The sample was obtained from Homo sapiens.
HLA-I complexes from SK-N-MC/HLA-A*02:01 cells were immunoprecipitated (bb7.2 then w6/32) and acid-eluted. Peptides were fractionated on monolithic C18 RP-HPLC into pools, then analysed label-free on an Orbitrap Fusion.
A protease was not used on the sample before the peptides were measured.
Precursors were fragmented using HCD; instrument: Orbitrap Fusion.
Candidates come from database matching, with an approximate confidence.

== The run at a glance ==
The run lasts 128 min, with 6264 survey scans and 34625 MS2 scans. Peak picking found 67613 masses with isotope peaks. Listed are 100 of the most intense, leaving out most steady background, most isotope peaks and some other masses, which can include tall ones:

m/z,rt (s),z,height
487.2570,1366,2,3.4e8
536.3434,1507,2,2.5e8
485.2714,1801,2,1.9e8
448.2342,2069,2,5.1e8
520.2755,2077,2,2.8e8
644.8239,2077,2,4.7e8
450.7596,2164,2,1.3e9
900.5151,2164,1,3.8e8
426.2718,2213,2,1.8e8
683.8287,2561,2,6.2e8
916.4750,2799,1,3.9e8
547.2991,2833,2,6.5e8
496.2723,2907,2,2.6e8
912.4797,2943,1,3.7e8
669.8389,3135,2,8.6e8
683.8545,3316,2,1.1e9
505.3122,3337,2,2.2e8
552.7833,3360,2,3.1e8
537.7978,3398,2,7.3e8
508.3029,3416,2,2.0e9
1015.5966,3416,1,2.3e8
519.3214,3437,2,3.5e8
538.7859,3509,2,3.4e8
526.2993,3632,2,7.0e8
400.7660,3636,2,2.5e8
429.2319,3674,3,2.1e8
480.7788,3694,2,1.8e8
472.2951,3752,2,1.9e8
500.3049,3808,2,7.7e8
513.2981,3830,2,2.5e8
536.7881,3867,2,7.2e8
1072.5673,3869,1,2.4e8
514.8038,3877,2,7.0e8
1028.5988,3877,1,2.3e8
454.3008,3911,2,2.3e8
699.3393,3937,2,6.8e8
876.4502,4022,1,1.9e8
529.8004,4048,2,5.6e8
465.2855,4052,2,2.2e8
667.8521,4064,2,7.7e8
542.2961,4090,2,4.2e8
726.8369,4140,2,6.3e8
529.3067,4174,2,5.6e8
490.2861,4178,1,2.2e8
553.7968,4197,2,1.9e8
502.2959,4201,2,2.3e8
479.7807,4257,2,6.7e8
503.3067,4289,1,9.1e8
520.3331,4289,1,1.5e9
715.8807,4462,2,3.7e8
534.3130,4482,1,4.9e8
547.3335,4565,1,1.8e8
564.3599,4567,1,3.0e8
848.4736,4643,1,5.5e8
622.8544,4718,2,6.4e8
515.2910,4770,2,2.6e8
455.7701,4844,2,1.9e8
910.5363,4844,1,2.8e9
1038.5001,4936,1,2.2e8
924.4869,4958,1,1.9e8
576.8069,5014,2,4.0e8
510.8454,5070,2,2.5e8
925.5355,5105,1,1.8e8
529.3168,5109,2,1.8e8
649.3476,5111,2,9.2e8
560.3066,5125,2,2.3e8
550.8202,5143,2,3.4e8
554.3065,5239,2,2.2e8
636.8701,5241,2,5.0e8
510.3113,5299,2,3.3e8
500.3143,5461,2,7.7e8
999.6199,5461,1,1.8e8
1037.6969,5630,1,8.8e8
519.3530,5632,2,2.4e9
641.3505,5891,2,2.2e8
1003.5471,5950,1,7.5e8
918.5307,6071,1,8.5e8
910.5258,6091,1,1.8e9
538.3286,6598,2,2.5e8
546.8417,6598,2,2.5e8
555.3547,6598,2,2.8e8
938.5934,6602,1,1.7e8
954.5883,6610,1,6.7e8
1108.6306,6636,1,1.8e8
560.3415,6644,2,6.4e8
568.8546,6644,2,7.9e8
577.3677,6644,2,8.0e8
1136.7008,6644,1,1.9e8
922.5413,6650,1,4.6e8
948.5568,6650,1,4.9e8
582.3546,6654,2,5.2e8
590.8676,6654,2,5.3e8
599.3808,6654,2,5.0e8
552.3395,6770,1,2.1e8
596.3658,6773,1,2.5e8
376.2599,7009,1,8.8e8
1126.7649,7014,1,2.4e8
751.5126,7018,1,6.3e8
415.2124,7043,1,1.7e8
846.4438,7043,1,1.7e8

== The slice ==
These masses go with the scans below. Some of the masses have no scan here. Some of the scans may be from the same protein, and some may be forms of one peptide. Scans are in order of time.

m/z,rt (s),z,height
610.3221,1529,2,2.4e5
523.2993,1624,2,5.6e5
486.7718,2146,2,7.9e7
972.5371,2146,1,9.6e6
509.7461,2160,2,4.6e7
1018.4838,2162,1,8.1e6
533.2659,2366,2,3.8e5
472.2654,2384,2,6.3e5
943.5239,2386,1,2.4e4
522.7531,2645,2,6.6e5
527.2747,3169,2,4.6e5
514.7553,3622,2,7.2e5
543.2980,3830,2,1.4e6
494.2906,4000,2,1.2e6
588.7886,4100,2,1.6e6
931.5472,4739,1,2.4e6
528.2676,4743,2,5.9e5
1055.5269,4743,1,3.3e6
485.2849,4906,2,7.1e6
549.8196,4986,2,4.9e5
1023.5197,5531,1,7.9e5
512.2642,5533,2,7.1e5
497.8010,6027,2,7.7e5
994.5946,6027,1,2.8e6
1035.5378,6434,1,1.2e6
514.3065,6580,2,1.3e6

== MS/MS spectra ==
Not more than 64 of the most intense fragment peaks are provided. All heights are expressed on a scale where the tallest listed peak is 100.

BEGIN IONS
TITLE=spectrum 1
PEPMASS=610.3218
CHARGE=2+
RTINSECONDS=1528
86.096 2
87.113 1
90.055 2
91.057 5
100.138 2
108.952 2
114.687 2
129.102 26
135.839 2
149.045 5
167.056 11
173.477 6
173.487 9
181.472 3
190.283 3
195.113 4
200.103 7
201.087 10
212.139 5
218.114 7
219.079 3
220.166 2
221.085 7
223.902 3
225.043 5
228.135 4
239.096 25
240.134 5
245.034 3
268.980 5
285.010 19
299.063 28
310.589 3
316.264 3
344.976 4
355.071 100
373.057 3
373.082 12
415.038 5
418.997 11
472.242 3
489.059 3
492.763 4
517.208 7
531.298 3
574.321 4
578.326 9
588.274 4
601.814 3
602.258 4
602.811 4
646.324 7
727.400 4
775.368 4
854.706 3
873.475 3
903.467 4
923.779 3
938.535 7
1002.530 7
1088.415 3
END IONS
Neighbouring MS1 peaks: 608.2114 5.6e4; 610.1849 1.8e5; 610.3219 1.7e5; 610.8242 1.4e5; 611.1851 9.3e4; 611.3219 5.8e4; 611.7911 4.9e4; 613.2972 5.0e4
Putative IDs: {"KM[+15.9949]AAIDEKVQA": 0.90}
Source protein: Tetratricopeptide repeat protein 28 (TTC28, Q96AY4)
Explained peaks:
y2-NH3 201.087
precursor-CH4SO^2 578.326
y2 218.114
y2-H2O 200.103
b9-CH4SO 938.535
b6 646.324
b9 1002.530
b2-CH4SO 212.139
b8 903.467
b9-H2O^2 492.763
y5 574.321
b7 775.368
b5 531.298
precursor-NH3^2 601.814
y8 873.475
y1 90.055
immonium L/I 86.096

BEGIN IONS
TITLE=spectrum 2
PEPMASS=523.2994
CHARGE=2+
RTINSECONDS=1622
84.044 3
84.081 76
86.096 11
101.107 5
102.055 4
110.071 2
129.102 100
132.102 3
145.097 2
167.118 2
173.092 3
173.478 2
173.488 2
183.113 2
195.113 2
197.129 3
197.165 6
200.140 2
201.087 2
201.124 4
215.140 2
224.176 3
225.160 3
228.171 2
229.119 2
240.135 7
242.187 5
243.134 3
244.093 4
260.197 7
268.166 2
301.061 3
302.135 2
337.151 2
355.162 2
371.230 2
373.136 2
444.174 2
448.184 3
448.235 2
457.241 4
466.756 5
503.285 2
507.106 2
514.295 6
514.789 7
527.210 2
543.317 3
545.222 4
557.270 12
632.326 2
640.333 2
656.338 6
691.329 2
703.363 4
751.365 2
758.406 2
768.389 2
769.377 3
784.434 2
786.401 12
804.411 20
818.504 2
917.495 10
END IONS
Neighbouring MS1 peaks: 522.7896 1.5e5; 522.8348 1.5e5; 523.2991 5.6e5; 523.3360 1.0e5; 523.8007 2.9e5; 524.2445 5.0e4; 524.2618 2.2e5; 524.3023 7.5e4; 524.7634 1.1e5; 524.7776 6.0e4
Putative IDs: {"KLTAENEKL": 0.99}
Source protein: Serine/threonine-protein kinase MRCK beta (CDC42BPB, Q9Y5S2)
Explained peaks:
immonium K-NH3 84.081
y7 804.411
b7 786.401
immonium L/I 86.096
y8 917.495
y2 260.197
precursor-NH3^2 514.789
precursor-H2O^2 514.295
a1 101.107
b2 242.187
immonium E 102.055
y6 703.363
immonium E-H2O 84.044
y1 132.102
b7-NH3 769.377
b2-NH3 225.160
b2-H2O 224.176
b5 543.317
internal TAE 302.135
y3-H2O 371.230
b6-NH3 640.333
b7-H2O 768.389
y4 503.285
a7 758.406
internal AENE 444.174
internal ENE 373.136
y5 632.326

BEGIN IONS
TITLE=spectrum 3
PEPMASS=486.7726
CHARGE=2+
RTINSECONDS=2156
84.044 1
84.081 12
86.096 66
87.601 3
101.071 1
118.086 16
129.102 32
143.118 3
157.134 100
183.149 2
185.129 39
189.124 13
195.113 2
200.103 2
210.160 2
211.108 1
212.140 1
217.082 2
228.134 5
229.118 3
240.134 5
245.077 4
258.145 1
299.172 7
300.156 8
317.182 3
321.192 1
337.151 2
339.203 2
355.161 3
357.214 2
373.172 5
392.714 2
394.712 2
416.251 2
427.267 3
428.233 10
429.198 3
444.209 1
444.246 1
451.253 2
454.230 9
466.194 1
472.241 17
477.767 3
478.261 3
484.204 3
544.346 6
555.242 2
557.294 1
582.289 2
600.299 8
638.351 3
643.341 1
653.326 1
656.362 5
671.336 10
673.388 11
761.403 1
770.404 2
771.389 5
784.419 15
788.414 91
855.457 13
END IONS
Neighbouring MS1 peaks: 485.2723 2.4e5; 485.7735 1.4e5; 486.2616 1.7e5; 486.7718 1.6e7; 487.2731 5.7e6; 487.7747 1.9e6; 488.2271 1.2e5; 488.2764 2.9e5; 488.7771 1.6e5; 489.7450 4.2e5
Putative IDs: {"AIDEKVQAV": 0.99}
Source protein: Tetratricopeptide repeat protein 28 (TTC28, Q96AY4)
Explained peaks:
a2 157.134
y7 788.414
immonium L/I 86.096
b2 185.129
internal DEKV 472.241
y1 118.086
b7 784.419
b8 855.457
y2 189.124
immonium K-NH3 84.081
y6 673.388
b8^2 428.233
b3 300.156
y3-H2O 299.172
y5 544.346
internal DEK 373.172
b6 656.362
internal VQ 228.134
internal EK-H2O 240.134
y7-NH3 771.389
internal DE 245.077
precursor-H2O^2 477.767
precursor-NH3^2 478.261
y3 317.182
b4 429.198
internal DEK-H2O 355.161
b6-H2O 638.351
internal KVQA 427.267
internal ID 229.118
y7-H2O 770.404
internal EKV 357.214
y8^2 451.253
internal DE-CO 217.082
internal EKV-H2O 339.203
internal QA 200.103
b7^2 392.714
y7^2 394.712
y4 416.251
immonium E-H2O 84.044
b5 557.294
internal EK 258.145
immonium Q 101.071

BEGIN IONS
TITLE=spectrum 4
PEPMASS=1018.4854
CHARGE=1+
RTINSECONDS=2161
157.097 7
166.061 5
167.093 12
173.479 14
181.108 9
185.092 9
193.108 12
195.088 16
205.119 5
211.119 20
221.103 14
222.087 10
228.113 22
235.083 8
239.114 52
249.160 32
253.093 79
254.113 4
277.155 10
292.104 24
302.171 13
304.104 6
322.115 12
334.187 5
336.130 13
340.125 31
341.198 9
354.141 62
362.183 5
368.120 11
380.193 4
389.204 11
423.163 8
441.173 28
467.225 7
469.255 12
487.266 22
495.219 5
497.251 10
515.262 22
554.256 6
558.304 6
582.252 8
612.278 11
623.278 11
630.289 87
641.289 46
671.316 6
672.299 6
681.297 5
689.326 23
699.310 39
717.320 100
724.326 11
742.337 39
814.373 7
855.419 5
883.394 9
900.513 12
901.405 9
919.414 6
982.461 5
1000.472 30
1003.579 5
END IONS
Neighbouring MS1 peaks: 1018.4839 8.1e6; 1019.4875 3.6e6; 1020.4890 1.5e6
Putative IDs: {"YLTHDSPSV": 0.99}
Source protein: U1 small nuclear ribonucleoprotein C (SNRPC, P09234)
Explained peaks:
b6 717.320
b5 630.289
internal HD 253.093
internal THD 354.141
internal TH 239.114
y6 641.289
y7 742.337
b6-H2O 699.310
a2 249.160
internal HDS 340.125
precursor-H2O 1000.472
internal THDS 441.173
a6 689.326
b4 515.262
a4 487.266
internal TH-CO 211.119
internal TH-H2O 221.103
internal THD-H2O 336.130
y3 302.171
internal HDS-H2O 322.115
y7-H2O 724.326
b5-H2O 612.278
y4 389.204
y6-H2O 623.278
b2 277.155
b4-H2O 497.251
b8 901.405
b8-H2O 883.394
internal SP 185.092
b7 814.373
internal SP-CO 157.097
internal LTHD 467.225
y8 855.419
y2 205.119

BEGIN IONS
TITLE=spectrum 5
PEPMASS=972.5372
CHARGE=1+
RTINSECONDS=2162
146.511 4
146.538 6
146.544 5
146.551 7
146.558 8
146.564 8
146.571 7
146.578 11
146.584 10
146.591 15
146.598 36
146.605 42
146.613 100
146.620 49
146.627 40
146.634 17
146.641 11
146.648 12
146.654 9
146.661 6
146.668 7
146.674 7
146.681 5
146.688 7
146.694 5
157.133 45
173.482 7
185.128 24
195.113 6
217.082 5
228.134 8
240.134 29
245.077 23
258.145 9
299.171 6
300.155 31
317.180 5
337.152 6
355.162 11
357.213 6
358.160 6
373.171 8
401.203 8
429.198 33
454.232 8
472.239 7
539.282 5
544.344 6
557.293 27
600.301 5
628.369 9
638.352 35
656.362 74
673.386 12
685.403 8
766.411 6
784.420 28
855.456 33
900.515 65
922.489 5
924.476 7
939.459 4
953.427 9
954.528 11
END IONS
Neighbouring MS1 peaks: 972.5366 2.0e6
The same neutral mass as scan 3, in a different charge state and at about the same time. Recurring here: scan 3's b4, b5, b6, b7, b8, y3, y5 and y6.
Putative IDs: {"AIDEKVQAV": 0.99}
Source protein: Tetratricopeptide repeat protein 28 (TTC28, Q96AY4)
Explained peaks:
b6 656.362
a2 157.133
b6-H2O 638.352
b8 855.456
b4 429.198
b3 300.155
b7 784.420
b5 557.293
b2 185.128
y6 673.386
internal DEK-H2O 355.162
precursor-H2O 954.528
a6 628.369
internal DEK 373.171
a4 401.203
internal DEKV 472.239
internal EKV 357.213
y3-H2O 299.171
y5 544.344
internal IDE 358.160
b7-H2O 766.411
y3 317.180
b5-H2O 539.282

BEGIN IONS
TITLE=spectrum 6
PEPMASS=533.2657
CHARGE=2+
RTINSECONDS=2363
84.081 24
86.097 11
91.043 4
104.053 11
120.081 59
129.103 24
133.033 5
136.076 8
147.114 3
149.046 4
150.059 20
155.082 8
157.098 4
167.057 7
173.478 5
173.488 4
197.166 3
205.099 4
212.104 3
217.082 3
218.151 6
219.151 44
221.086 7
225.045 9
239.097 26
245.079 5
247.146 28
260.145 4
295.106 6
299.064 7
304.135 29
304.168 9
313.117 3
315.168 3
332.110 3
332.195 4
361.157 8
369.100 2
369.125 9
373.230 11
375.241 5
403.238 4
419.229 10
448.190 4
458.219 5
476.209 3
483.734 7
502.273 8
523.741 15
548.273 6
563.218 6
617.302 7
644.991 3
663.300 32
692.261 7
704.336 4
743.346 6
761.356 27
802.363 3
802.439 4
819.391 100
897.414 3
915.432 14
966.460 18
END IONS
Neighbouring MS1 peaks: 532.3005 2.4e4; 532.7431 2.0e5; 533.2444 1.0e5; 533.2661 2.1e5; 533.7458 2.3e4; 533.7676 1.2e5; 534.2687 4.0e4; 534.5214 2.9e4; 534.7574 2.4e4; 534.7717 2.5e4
Putative IDs: no confident match
A peptide near this m/z would explain some peaks: KMIEDSGPGM, charge 2, m/z 532.74; its peaks: y1 150.059, b2 260.145, y3 304.135, y4 361.157, b3 373.230, b4 502.273, y7 692.261

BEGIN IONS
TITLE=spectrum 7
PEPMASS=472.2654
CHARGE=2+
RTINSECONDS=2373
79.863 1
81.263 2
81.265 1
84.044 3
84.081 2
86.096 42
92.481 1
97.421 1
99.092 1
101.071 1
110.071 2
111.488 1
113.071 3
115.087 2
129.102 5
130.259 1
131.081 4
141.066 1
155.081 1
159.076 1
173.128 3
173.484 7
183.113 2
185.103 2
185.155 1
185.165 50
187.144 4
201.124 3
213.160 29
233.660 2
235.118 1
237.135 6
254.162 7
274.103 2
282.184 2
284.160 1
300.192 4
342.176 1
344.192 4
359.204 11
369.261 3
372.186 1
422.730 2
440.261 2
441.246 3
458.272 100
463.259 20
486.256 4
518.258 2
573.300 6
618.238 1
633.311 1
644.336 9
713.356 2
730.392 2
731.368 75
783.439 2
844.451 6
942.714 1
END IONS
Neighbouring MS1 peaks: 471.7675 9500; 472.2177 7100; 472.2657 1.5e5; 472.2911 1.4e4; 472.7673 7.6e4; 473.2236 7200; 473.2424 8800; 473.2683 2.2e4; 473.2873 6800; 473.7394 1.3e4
Putative IDs: {"VLSADPRSV": 0.99}
Source protein: tRNA (adenine(37)-N6)-methyltransferase (TRMO, Q9BU70)
Explained peaks:
y4 458.272
y7 731.368
a2 185.165
immonium L/I 86.096
b2 213.160
precursor-H2O^2 463.259
y6 644.336
internal PR 254.162
y8 844.451
y5 573.300
b5 486.256
y3-NH3 344.192
internal SA-CO 131.081
b3 300.192
internal LS-CO 173.128
y4-NH3 441.246
internal LS 201.124
y8^2 422.730
b3-H2O 282.184
internal LS-H2O 183.113
y4-H2O 440.261
internal SAD 274.103
y7-H2O 713.356
internal SA-H2O 141.066
internal SA 159.076

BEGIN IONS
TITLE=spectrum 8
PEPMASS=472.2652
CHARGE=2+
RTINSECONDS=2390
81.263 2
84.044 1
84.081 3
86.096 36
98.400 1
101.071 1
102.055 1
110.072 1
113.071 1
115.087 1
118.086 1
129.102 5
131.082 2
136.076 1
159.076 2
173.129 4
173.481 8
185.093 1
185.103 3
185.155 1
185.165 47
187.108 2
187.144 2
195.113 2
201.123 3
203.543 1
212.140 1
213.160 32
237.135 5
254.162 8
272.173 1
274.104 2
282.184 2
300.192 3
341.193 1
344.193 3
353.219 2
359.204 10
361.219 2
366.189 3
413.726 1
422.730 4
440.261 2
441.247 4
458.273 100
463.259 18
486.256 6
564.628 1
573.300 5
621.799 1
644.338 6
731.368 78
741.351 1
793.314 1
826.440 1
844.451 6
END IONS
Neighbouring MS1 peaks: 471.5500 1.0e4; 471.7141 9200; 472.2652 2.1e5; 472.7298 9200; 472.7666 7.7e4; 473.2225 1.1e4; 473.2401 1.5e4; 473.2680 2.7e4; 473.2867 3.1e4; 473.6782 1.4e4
The same precursor as scan 7 and at about the same time. The peaks in common include that scan's b3, b5, y4, y5, y6, y7, y8 and y8^2.
Putative IDs: {"VLSADPRSV": 0.99}
Source protein: tRNA (adenine(37)-N6)-methyltransferase (TRMO, Q9BU70)
Explained peaks:
y4 458.273
y7 731.368
a2 185.165
immonium L/I 86.096
b2 213.160
precursor-H2O^2 463.259
internal PR 254.162
y6 644.338
y8 844.451
b5 486.256
y5 573.300
y4-NH3 441.247
internal LS-CO 173.129
y8^2 422.730
internal LS 201.123
b3 300.192
y3-NH3 344.193
y7^2 366.189
internal SA-CO 131.082
internal SAD 274.104
y4-H2O 440.261
internal SA 159.076
b4-H2O 353.219
y3 361.219
b3-H2O 282.184
y2-H2O 187.108
y1 118.086
b8 826.440
b8^2 413.726
internal PRS 341.193

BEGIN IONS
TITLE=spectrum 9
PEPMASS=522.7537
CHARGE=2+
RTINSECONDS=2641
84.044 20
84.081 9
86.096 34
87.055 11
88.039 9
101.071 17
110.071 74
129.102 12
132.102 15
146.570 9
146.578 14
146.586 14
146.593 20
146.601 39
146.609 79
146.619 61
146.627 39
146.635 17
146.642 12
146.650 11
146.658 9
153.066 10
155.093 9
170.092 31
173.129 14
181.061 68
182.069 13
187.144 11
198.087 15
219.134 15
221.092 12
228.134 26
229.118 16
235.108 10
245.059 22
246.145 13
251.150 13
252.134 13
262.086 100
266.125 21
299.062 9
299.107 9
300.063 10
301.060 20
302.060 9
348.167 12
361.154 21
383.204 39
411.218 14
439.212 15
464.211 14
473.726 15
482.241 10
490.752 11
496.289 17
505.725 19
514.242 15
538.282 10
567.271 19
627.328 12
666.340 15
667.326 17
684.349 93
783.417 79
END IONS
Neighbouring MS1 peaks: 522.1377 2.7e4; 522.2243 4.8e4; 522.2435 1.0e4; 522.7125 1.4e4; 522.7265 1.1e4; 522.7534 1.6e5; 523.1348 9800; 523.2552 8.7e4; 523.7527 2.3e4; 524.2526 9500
Putative IDs: {"NM[+15.9949]VGMLHQV": 0.99}
Source protein: Tetratricopeptide repeat protein 28 (TTC28, Q96AY4)
Explained peaks:
b2 262.086
y6 684.349
y7 783.417
immonium H 110.071
y3 383.204
immonium L/I 86.096
y2-H2O 228.134
b2-NH3 245.059
b3 361.154
immonium Q-NH3 84.044
y4 496.289
y6-NH3 667.326
immonium Q 101.071
y2-NH3 229.118
internal GMLH 439.212
precursor-NH3^2 514.242
b2-CH4SO 198.087
b8^2 464.211
y2 246.145
y5 627.328
precursor-CH4SO^2 490.752
a1 87.055

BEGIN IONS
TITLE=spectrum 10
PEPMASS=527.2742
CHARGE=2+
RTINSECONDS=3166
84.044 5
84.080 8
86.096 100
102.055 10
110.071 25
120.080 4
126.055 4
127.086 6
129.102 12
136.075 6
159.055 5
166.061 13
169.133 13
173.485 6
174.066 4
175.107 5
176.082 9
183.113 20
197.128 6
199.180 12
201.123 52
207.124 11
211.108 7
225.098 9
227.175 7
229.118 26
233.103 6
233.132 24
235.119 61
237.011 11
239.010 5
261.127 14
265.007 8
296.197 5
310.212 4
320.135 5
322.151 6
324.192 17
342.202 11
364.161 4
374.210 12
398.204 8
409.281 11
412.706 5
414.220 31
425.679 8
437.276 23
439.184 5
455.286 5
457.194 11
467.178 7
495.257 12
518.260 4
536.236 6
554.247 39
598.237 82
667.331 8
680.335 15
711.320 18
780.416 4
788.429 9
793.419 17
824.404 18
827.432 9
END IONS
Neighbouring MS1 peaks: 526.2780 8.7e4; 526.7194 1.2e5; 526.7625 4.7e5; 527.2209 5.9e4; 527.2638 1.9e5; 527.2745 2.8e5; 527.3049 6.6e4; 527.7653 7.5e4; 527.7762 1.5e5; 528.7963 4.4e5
Putative IDs: {"M[+15.9949]LLANPHEL": 0.99}
Source protein: Protein DDI1 homolog 2 (DDI2, Q5TDH0)
Explained peaks:
immonium L/I 86.096
immonium H 110.071
a2 233.132
y7 793.419
y6 680.335
b2 261.127
b3 374.210
y4 495.257
immonium E 102.055
y3 398.204
b2-CH4SO 197.128
immonium E-H2O 84.044
internal PHE 364.161
b3-CH4SO 310.212

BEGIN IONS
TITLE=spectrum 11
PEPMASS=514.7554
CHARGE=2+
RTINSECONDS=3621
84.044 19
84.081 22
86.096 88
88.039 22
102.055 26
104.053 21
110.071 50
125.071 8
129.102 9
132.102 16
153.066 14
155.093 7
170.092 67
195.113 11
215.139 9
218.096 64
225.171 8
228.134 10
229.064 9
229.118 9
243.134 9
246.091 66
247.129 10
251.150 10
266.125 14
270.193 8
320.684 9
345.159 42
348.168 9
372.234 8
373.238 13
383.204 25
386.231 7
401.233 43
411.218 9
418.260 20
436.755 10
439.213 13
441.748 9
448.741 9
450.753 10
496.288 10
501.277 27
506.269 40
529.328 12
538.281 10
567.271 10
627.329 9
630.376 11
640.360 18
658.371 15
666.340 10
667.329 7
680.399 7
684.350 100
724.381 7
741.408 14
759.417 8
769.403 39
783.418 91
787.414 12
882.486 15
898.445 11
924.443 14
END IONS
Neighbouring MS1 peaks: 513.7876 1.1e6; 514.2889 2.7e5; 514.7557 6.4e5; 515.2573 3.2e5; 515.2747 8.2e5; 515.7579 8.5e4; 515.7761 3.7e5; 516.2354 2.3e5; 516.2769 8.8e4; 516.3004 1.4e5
Compared with scan 9, the neutral mass is about 16.00 Da lighter. The peaks in common include scan 9's y3, y4, y5, y6 and y7. Shifted by that mass: scan 9's b2 to 246.091, b3 to 345.159.
Putative IDs: {"NMVGMLHQV": 0.99}
Source protein: Tetratricopeptide repeat protein 28 (TTC28, Q96AY4)
Explained peaks:
y6 684.350
y7 783.418
immonium L/I 86.096
b2 246.091
a2 218.096
immonium H 110.071
b3 345.159
y3 383.204
immonium M 104.053
immonium Q-NH3 84.044
internal HQ 266.125
internal GMLH 439.213
internal LH 251.150
y4 496.288
y2-H2O 228.134
b2-NH3 229.064
y2-NH3 229.118
y5 627.329
y6-NH3 667.329

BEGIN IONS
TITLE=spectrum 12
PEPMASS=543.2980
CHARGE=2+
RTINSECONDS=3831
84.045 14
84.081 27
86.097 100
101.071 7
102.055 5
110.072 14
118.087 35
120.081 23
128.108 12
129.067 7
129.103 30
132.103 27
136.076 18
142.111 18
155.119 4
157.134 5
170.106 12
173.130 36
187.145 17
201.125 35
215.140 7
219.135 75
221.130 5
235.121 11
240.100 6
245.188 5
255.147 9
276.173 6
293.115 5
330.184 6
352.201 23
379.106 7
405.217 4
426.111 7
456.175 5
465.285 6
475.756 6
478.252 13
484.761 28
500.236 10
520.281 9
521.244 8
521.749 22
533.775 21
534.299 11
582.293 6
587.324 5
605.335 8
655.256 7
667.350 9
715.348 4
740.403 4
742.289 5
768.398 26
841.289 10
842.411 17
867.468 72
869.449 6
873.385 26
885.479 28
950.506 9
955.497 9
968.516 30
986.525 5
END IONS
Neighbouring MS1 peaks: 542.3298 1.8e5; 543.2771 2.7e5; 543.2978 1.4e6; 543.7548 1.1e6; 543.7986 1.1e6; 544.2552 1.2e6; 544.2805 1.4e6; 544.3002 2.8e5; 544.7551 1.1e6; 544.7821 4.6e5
Putative IDs: {"VTFKEYVTV": 0.99}
Source protein: E3 SUMO-protein ligase CBX4 (CBX4, O00257)
Explained peaks:
y2 219.135
b7 867.468
a2 173.130
b2 201.125
y1 118.087
b8 968.516
b8^2 484.761
y7 885.479
immonium K-NH3 84.081
b6 768.398
immonium F 120.081
immonium Y 136.076
immonium E-H2O 84.045
precursor-H2O^2 534.299
internal KEYV 520.281
b8-H2O 950.506
b5 605.335
b8-H2O^2 475.756
internal FK 276.173
b3-H2O 330.184
b5-H2O 587.324
y8 986.525
internal EY 293.115
immonium E 102.055
a6 740.403
internal FKE 405.217

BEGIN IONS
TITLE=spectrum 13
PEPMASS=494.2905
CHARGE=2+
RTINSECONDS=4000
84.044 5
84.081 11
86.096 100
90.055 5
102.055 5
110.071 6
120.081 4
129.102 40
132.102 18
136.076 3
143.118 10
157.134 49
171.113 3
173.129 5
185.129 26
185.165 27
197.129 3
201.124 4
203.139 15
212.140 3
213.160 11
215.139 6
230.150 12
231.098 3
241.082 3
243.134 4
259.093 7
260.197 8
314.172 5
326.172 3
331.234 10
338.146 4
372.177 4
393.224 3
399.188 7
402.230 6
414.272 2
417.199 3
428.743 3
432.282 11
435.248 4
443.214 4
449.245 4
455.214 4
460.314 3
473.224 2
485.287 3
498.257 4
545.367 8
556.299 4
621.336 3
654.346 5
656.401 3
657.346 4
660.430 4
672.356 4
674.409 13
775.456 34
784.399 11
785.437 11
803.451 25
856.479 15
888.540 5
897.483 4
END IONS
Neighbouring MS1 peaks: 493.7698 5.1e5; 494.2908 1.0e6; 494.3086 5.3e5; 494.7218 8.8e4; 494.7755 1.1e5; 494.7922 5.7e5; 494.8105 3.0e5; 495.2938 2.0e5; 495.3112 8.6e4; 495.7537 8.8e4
Putative IDs: {"ALEELTKAL": 0.99}
Source protein: Protein SGT1 homolog (SUGT1, Q9Y2Z0)
Explained peaks:
immonium L/I 86.096
a2 157.134
b2 185.129
y7 803.451
y1 132.102
b8 856.479
y2 203.139
y6 674.409
internal TK 230.150
b7 785.437
immonium K-NH3 84.081
y4 432.282
y3 331.234
y5 545.367
internal EE 259.093
internal LT 215.139
y7^2 402.230
b3 314.172
immonium E 102.055
immonium E-H2O 84.044
b5 556.299
internal LE 243.134
b6 657.346
b4 443.214
internal LEE 372.177
b7^2 393.224
precursor-H2O^2 485.287
internal EE-H2O 241.082
b8^2 428.743
internal TK-H2O 212.140
y6-H2O 656.401
internal LT-H2O 197.129
internal EE-CO 231.098
y4-H2O 414.272
internal EELT 473.224
Probable co-eluting peptide: VIDSLTVKI, charge 2, m/z 494.31; its peaks: b2 213.160, y2 260.197, y4 460.314, y6 660.430, y7 775.456, y8 888.540

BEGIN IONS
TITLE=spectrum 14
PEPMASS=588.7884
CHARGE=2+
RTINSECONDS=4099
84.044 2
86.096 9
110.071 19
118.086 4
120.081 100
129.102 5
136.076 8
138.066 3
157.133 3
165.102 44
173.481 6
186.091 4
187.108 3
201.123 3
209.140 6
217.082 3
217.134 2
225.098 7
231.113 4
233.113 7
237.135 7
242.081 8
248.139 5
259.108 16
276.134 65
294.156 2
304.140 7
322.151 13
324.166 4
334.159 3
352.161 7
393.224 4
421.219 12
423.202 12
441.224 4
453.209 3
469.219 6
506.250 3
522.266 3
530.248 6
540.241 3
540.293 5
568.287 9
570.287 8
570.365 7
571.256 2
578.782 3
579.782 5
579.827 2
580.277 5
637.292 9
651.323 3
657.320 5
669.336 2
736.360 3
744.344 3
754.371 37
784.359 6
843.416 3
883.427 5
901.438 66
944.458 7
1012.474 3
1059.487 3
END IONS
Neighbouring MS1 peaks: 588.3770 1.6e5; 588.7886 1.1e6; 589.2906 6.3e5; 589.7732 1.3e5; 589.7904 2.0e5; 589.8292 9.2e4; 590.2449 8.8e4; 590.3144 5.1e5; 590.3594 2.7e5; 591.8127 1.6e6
Putative IDs: {"FQFPSHVTDV": 0.99}
Source protein: Serine/threonine-protein kinase MRCK beta (CDC42BPB, Q9Y5S2)
Explained peaks:
immonium F 120.081
y8 901.438
b2 276.134
y7 754.371
immonium H 110.071
b2-NH3 259.108
internal PSH 322.151
b3 423.202
internal PSHV 421.219
internal PSHVTD 637.292
y5 570.287
b8 944.458
internal PSH-H2O 304.140
internal HV 237.135
internal SH 225.098
y2 233.113
b9^2 530.248
internal HV-CO 209.140
internal FPSH 469.219
a2 248.139
precursor-NH3^2 580.277
y8-H2O 883.427
y6 657.320
precursor-H2O^2 579.782
internal SHV 324.166
y1 118.086
b7 843.416
y7-H2O 736.360
b6 744.344
internal HVTD 453.209
y3 334.159
b9 1059.487
internal PSHVT 522.266
y9-NH3 1012.474
internal TD 217.082
internal VT 201.123
y9-H2O^2 506.250
immonium Q-NH3 84.044

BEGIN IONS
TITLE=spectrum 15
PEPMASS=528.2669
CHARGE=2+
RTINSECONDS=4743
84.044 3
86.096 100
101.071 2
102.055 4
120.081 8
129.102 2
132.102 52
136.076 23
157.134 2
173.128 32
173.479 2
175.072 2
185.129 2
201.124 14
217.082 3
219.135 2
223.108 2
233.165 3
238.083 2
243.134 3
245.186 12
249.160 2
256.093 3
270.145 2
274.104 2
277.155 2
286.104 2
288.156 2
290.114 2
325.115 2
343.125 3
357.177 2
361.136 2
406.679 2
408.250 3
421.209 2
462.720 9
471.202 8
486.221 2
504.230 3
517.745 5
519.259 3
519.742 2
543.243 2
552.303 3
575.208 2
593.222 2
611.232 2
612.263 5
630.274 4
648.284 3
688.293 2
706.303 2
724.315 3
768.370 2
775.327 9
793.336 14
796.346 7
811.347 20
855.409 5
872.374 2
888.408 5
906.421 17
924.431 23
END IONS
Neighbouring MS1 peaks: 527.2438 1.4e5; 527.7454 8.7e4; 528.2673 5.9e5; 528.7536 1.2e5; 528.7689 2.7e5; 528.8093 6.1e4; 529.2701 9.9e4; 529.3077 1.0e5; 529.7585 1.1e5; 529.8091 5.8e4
Putative IDs: {"SLSSEGSYLL": 0.99}
Source protein: U5 small nuclear ribonucleoprotein 40 kDa protein (SNRNP40, Q96DI7)
Explained peaks:
immonium L/I 86.096
y1 132.102
a2 173.128
b9 924.431
immonium Y 136.076
b8 811.347
b9-H2O 906.421
b2 201.124
b8-H2O 793.336
y2 245.186
y8 855.409
b7-H2O 630.274
immonium E 102.055
b5 504.230
b7 648.284
y5 552.303
precursor-H2O^2 519.259
y3 408.250
internal SEG-H2O 256.093
internal SE 217.082
immonium E-H2O 84.044
b3-H2O 270.145
b5-H2O 486.221
internal YL-CO 249.160
internal SEG 274.104
b3 288.156
internal GSYL 421.209
b4-H2O 357.177
internal YL 277.155
internal SSEG 361.136
internal SS 175.072
b6-H2O 543.243

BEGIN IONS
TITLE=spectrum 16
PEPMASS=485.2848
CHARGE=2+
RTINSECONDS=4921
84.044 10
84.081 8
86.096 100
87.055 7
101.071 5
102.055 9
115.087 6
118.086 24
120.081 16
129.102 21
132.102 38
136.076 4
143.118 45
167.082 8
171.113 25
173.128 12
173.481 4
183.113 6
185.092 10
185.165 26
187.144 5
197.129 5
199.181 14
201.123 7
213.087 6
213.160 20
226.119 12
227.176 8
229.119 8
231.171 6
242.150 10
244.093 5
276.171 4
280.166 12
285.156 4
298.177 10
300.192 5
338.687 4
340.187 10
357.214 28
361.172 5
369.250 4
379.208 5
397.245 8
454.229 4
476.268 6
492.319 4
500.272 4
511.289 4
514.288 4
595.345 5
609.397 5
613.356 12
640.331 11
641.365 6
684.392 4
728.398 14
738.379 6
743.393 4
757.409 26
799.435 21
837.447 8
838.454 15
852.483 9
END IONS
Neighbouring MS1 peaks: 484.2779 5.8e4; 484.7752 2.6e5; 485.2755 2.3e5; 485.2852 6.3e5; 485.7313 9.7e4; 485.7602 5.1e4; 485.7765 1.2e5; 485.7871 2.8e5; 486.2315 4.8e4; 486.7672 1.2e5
Putative IDs: {"TVVGVLGEPV": 0.75, "LLASEVPQL": 0.10, "another sequence or form": 0.15}
Different peptides fit this precursor.
Source protein: T-lymphocyte surface antigen Ly-9 (LY9, Q9HBG7), if the peptide is right
Explained peaks (top candidate):
immonium L/I 86.096
b4 357.214
y1 118.086
y6 613.356
a2 173.128
immonium E-H2O 84.044
b9 852.483
immonium E 102.055
b2 201.123
b2-H2O 183.113
b3 300.192
y6-H2O 595.345
y2-H2O 197.129
y5 514.288
internal VGVL 369.250

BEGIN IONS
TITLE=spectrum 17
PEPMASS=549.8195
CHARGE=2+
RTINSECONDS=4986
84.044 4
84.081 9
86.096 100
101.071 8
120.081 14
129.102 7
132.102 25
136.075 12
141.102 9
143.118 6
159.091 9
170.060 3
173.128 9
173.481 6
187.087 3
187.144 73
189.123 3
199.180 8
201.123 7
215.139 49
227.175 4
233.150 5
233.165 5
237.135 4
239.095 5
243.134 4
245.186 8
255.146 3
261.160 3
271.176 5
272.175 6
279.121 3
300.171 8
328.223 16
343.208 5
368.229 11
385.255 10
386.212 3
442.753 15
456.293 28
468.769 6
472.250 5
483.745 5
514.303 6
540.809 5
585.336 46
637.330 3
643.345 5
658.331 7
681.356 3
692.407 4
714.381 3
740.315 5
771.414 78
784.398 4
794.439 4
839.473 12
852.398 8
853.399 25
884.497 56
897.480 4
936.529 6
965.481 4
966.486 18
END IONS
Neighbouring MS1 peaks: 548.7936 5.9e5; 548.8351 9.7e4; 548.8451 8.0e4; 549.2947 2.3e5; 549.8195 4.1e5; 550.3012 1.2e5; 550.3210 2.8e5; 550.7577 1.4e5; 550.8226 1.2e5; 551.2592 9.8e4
Putative IDs: {"TLLWEAPRL": 0.99}
Source protein: Lipase maturation factor 2 (LMF2, Q9BU23)
Explained peaks:
immonium L/I 86.096
y6 771.414
a2 187.144
y7 884.497
b2 215.139
y5 585.336
y4 456.293
y1 132.102
b3 328.223
y7^2 442.753
y3-NH3 368.229
y3 385.255
immonium W 159.091
internal LW 300.171
internal LL-CO 199.180
b4 514.303
internal LW-CO 272.175
y2-NH3 271.176
b5 643.345
precursor-H2O^2 540.809
immonium E-H2O 84.044
internal LL 227.175
y6^2 386.212
b6 714.381

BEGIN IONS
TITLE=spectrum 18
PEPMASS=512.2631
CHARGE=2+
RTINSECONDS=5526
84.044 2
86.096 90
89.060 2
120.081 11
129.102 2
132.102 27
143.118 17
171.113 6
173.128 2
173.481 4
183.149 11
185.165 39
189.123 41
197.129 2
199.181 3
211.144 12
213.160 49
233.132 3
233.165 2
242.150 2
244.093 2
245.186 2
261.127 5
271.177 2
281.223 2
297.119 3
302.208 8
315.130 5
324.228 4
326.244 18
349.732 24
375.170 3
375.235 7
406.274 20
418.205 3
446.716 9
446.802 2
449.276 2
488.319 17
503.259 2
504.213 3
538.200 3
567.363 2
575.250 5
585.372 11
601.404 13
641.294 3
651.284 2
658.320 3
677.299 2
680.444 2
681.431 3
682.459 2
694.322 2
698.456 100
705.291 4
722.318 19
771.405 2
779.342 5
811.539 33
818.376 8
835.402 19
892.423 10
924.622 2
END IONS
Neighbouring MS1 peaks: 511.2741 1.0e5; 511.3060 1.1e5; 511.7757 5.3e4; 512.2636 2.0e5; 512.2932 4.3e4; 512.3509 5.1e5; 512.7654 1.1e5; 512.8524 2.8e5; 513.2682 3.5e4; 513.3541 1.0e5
Putative IDs: {"M[+15.9949]LNEAFIGL": 0.99}
Source protein: WD repeat-containing and planar cell polarity effector protein fritz homolog (WDPCP, O95876)
Explained peaks:
immonium L/I 86.096
y2 189.123
y1 132.102
b7 835.402
b6 722.318
immonium F 120.081
b8 892.423
b7-NH3 818.376
y3 302.208
y2-H2O 171.113
b5 575.250
b2 261.127
internal NEA 315.130
b6-NH3 705.291
b4 504.213
b3 375.170
a2 233.132
b6-CH4SO 658.320
internal NEA-H2O 297.119
b7-CH4SO 771.405
precursor-H2O^2 503.259
immonium E-H2O 84.044
a6 694.322
y4 449.276
b2-CH4SO 197.129

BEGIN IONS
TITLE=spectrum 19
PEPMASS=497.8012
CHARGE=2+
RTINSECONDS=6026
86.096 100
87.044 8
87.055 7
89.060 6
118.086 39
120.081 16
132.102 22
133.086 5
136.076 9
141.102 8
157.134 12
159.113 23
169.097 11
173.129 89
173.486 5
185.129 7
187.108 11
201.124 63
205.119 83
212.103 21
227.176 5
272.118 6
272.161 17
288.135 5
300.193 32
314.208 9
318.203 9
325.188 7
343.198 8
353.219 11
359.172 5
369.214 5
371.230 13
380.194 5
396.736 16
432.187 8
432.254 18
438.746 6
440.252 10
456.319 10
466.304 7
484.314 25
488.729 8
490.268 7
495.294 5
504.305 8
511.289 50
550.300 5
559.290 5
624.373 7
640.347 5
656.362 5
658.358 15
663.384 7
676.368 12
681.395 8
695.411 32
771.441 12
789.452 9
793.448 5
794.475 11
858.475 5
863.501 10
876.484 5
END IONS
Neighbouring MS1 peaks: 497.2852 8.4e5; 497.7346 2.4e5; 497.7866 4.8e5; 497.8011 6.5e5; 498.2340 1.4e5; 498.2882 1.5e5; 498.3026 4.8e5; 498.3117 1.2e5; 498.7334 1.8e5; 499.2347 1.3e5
Putative IDs: {"SLLGLPNPAL": 0.99}
Source protein: Tetratricopeptide repeat protein 28 (TTC28, Q96AY4)
Explained peaks:
immonium L/I 86.096
a2 173.129
b2 201.124
y5 511.289
b7 695.411
y3 300.193
b5 484.314
y1 132.102
internal PN 212.103
b4 371.230
internal PA 169.097
b4-H2O 353.219
y8 794.475
b9 863.501
a5 456.319
b3 314.208
y7 681.395
internal PA-CO 141.102
immonium N 87.055
y2-H2O 185.129
b5-H2O 466.304
internal LPN 325.188
y6 624.373
internal LL 227.176
internal PNPA 380.194
Probable co-eluting peptide: SLAAFSVISV, charge 2, m/z 497.29; its peaks: y1 118.086, y2 205.119, b3 272.161, y3 318.203, b4 343.198, b5 490.268, y5 504.305, b7 676.368, b8 789.452, y8 793.448, b9 876.484

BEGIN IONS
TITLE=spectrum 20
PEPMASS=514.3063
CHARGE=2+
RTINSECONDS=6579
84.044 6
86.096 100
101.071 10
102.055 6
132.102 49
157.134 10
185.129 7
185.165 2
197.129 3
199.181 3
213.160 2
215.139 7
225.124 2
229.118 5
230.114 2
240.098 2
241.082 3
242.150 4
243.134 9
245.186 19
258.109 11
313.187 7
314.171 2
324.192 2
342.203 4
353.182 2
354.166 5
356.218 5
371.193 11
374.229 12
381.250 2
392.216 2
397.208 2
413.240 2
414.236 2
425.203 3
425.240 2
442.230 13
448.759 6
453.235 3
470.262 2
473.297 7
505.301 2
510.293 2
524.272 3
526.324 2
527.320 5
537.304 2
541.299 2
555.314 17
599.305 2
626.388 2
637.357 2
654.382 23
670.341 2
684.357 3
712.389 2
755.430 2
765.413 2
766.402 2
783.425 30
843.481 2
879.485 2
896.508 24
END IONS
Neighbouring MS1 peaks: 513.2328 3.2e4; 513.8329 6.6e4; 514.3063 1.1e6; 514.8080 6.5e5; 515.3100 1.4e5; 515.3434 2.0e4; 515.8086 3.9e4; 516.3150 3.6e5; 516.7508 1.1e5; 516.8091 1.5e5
Putative IDs: {"ALQELVELI": 0.99}
Source protein: Polyadenylate-binding protein-interacting protein 1 (PAIP1, Q9H074)
Explained peaks:
immonium L/I 86.096
y1 132.102
b7 783.425
b8 896.508
b6 654.382
y2 245.186
b5 555.314
b4 442.230
y3 374.229
internal LQE 371.193
internal QE 258.109
immonium Q 101.071
a2 157.134
internal EL 243.134
b2 185.129
b3 313.187
internal EL-CO 215.139
y4 473.297
immonium E-H2O 84.044
immonium E 102.055
internal VE 229.118
y3-H2O 356.218
a5 527.320
internal ELV 342.203
internal LQ 242.150
b4-NH3 425.203
internal LV-CO 185.165
b6-NH3 637.357
internal LQE-H2O 353.182
internal QE-H2O 240.098
internal LV 213.160
internal EL-H2O 225.124
b7-NH3 766.402
internal ELV-H2O 324.192
a6 626.388
internal QELV 470.262
a7 755.430
y7 843.481
b7-H2O 765.413
a4 414.236
b8-NH3 879.485
internal QE-CO 230.114
b5-H2O 537.304
precursor-H2O^2 505.301

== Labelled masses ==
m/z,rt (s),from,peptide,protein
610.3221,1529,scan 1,KM[+15.9949]AAIDEKVQA,TTC28
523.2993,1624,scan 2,KLTAENEKL,CDC42BPB
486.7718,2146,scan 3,AIDEKVQAV,TTC28
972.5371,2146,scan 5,AIDEKVQAV,TTC28
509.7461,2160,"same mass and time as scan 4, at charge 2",YLTHDSPSV,SNRPC
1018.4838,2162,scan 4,YLTHDSPSV,SNRPC
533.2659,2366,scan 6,unassigned,-
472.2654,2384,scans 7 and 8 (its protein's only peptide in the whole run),VLSADPRSV,TRMO (rests on one peptide)
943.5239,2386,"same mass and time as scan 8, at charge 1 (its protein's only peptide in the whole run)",VLSADPRSV,TRMO (rests on one peptide)
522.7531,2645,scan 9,NM[+15.9949]VGMLHQV,TTC28
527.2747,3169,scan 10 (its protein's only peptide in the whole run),M[+15.9949]LLANPHEL,DDI2 (rests on one peptide)
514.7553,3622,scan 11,NMVGMLHQV,TTC28
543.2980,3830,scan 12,VTFKEYVTV,CBX4
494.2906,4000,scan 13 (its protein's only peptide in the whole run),ALEELTKAL,SUGT1 (rests on one peptide)
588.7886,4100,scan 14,FQFPSHVTDV,CDC42BPB
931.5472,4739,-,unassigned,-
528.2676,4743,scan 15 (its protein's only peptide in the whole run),SLSSEGSYLL,SNRNP40 (rests on one peptide)
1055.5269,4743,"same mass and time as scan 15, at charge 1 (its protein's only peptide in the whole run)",SLSSEGSYLL,SNRNP40 (rests on one peptide)
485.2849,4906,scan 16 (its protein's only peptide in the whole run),TVVGVLGEPV (uncertain),"LY9, if the peptide is right (rests on one peptide)"
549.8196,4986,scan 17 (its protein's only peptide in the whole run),TLLWEAPRL,LMF2 (rests on one peptide)
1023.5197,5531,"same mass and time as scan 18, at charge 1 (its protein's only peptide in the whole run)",M[+15.9949]LNEAFIGL,WDPCP (rests on one peptide)
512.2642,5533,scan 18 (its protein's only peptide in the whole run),M[+15.9949]LNEAFIGL,WDPCP (rests on one peptide)
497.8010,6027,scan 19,SLLGLPNPAL,TTC28
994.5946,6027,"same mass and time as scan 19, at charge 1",SLLGLPNPAL,TTC28
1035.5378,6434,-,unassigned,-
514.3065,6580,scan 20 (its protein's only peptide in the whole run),ALQELVELI,PAIP1 (rests on one peptide)

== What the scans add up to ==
- Scans 1, 3, 5, 9, 11 and 19: 4 peptides of Tetratricopeptide repeat protein 28 (TTC28, Q96AY4). These scans cover residues 1823-1832, 1855-1863 and 2346-2357 of its 2481 residues.
- Scans 2 and 14: 2 peptides of Serine/threonine-protein kinase MRCK beta (CDC42BPB, Q9Y5S2). These scans cover residues 300-309 and 775-783 of its 1711 residues.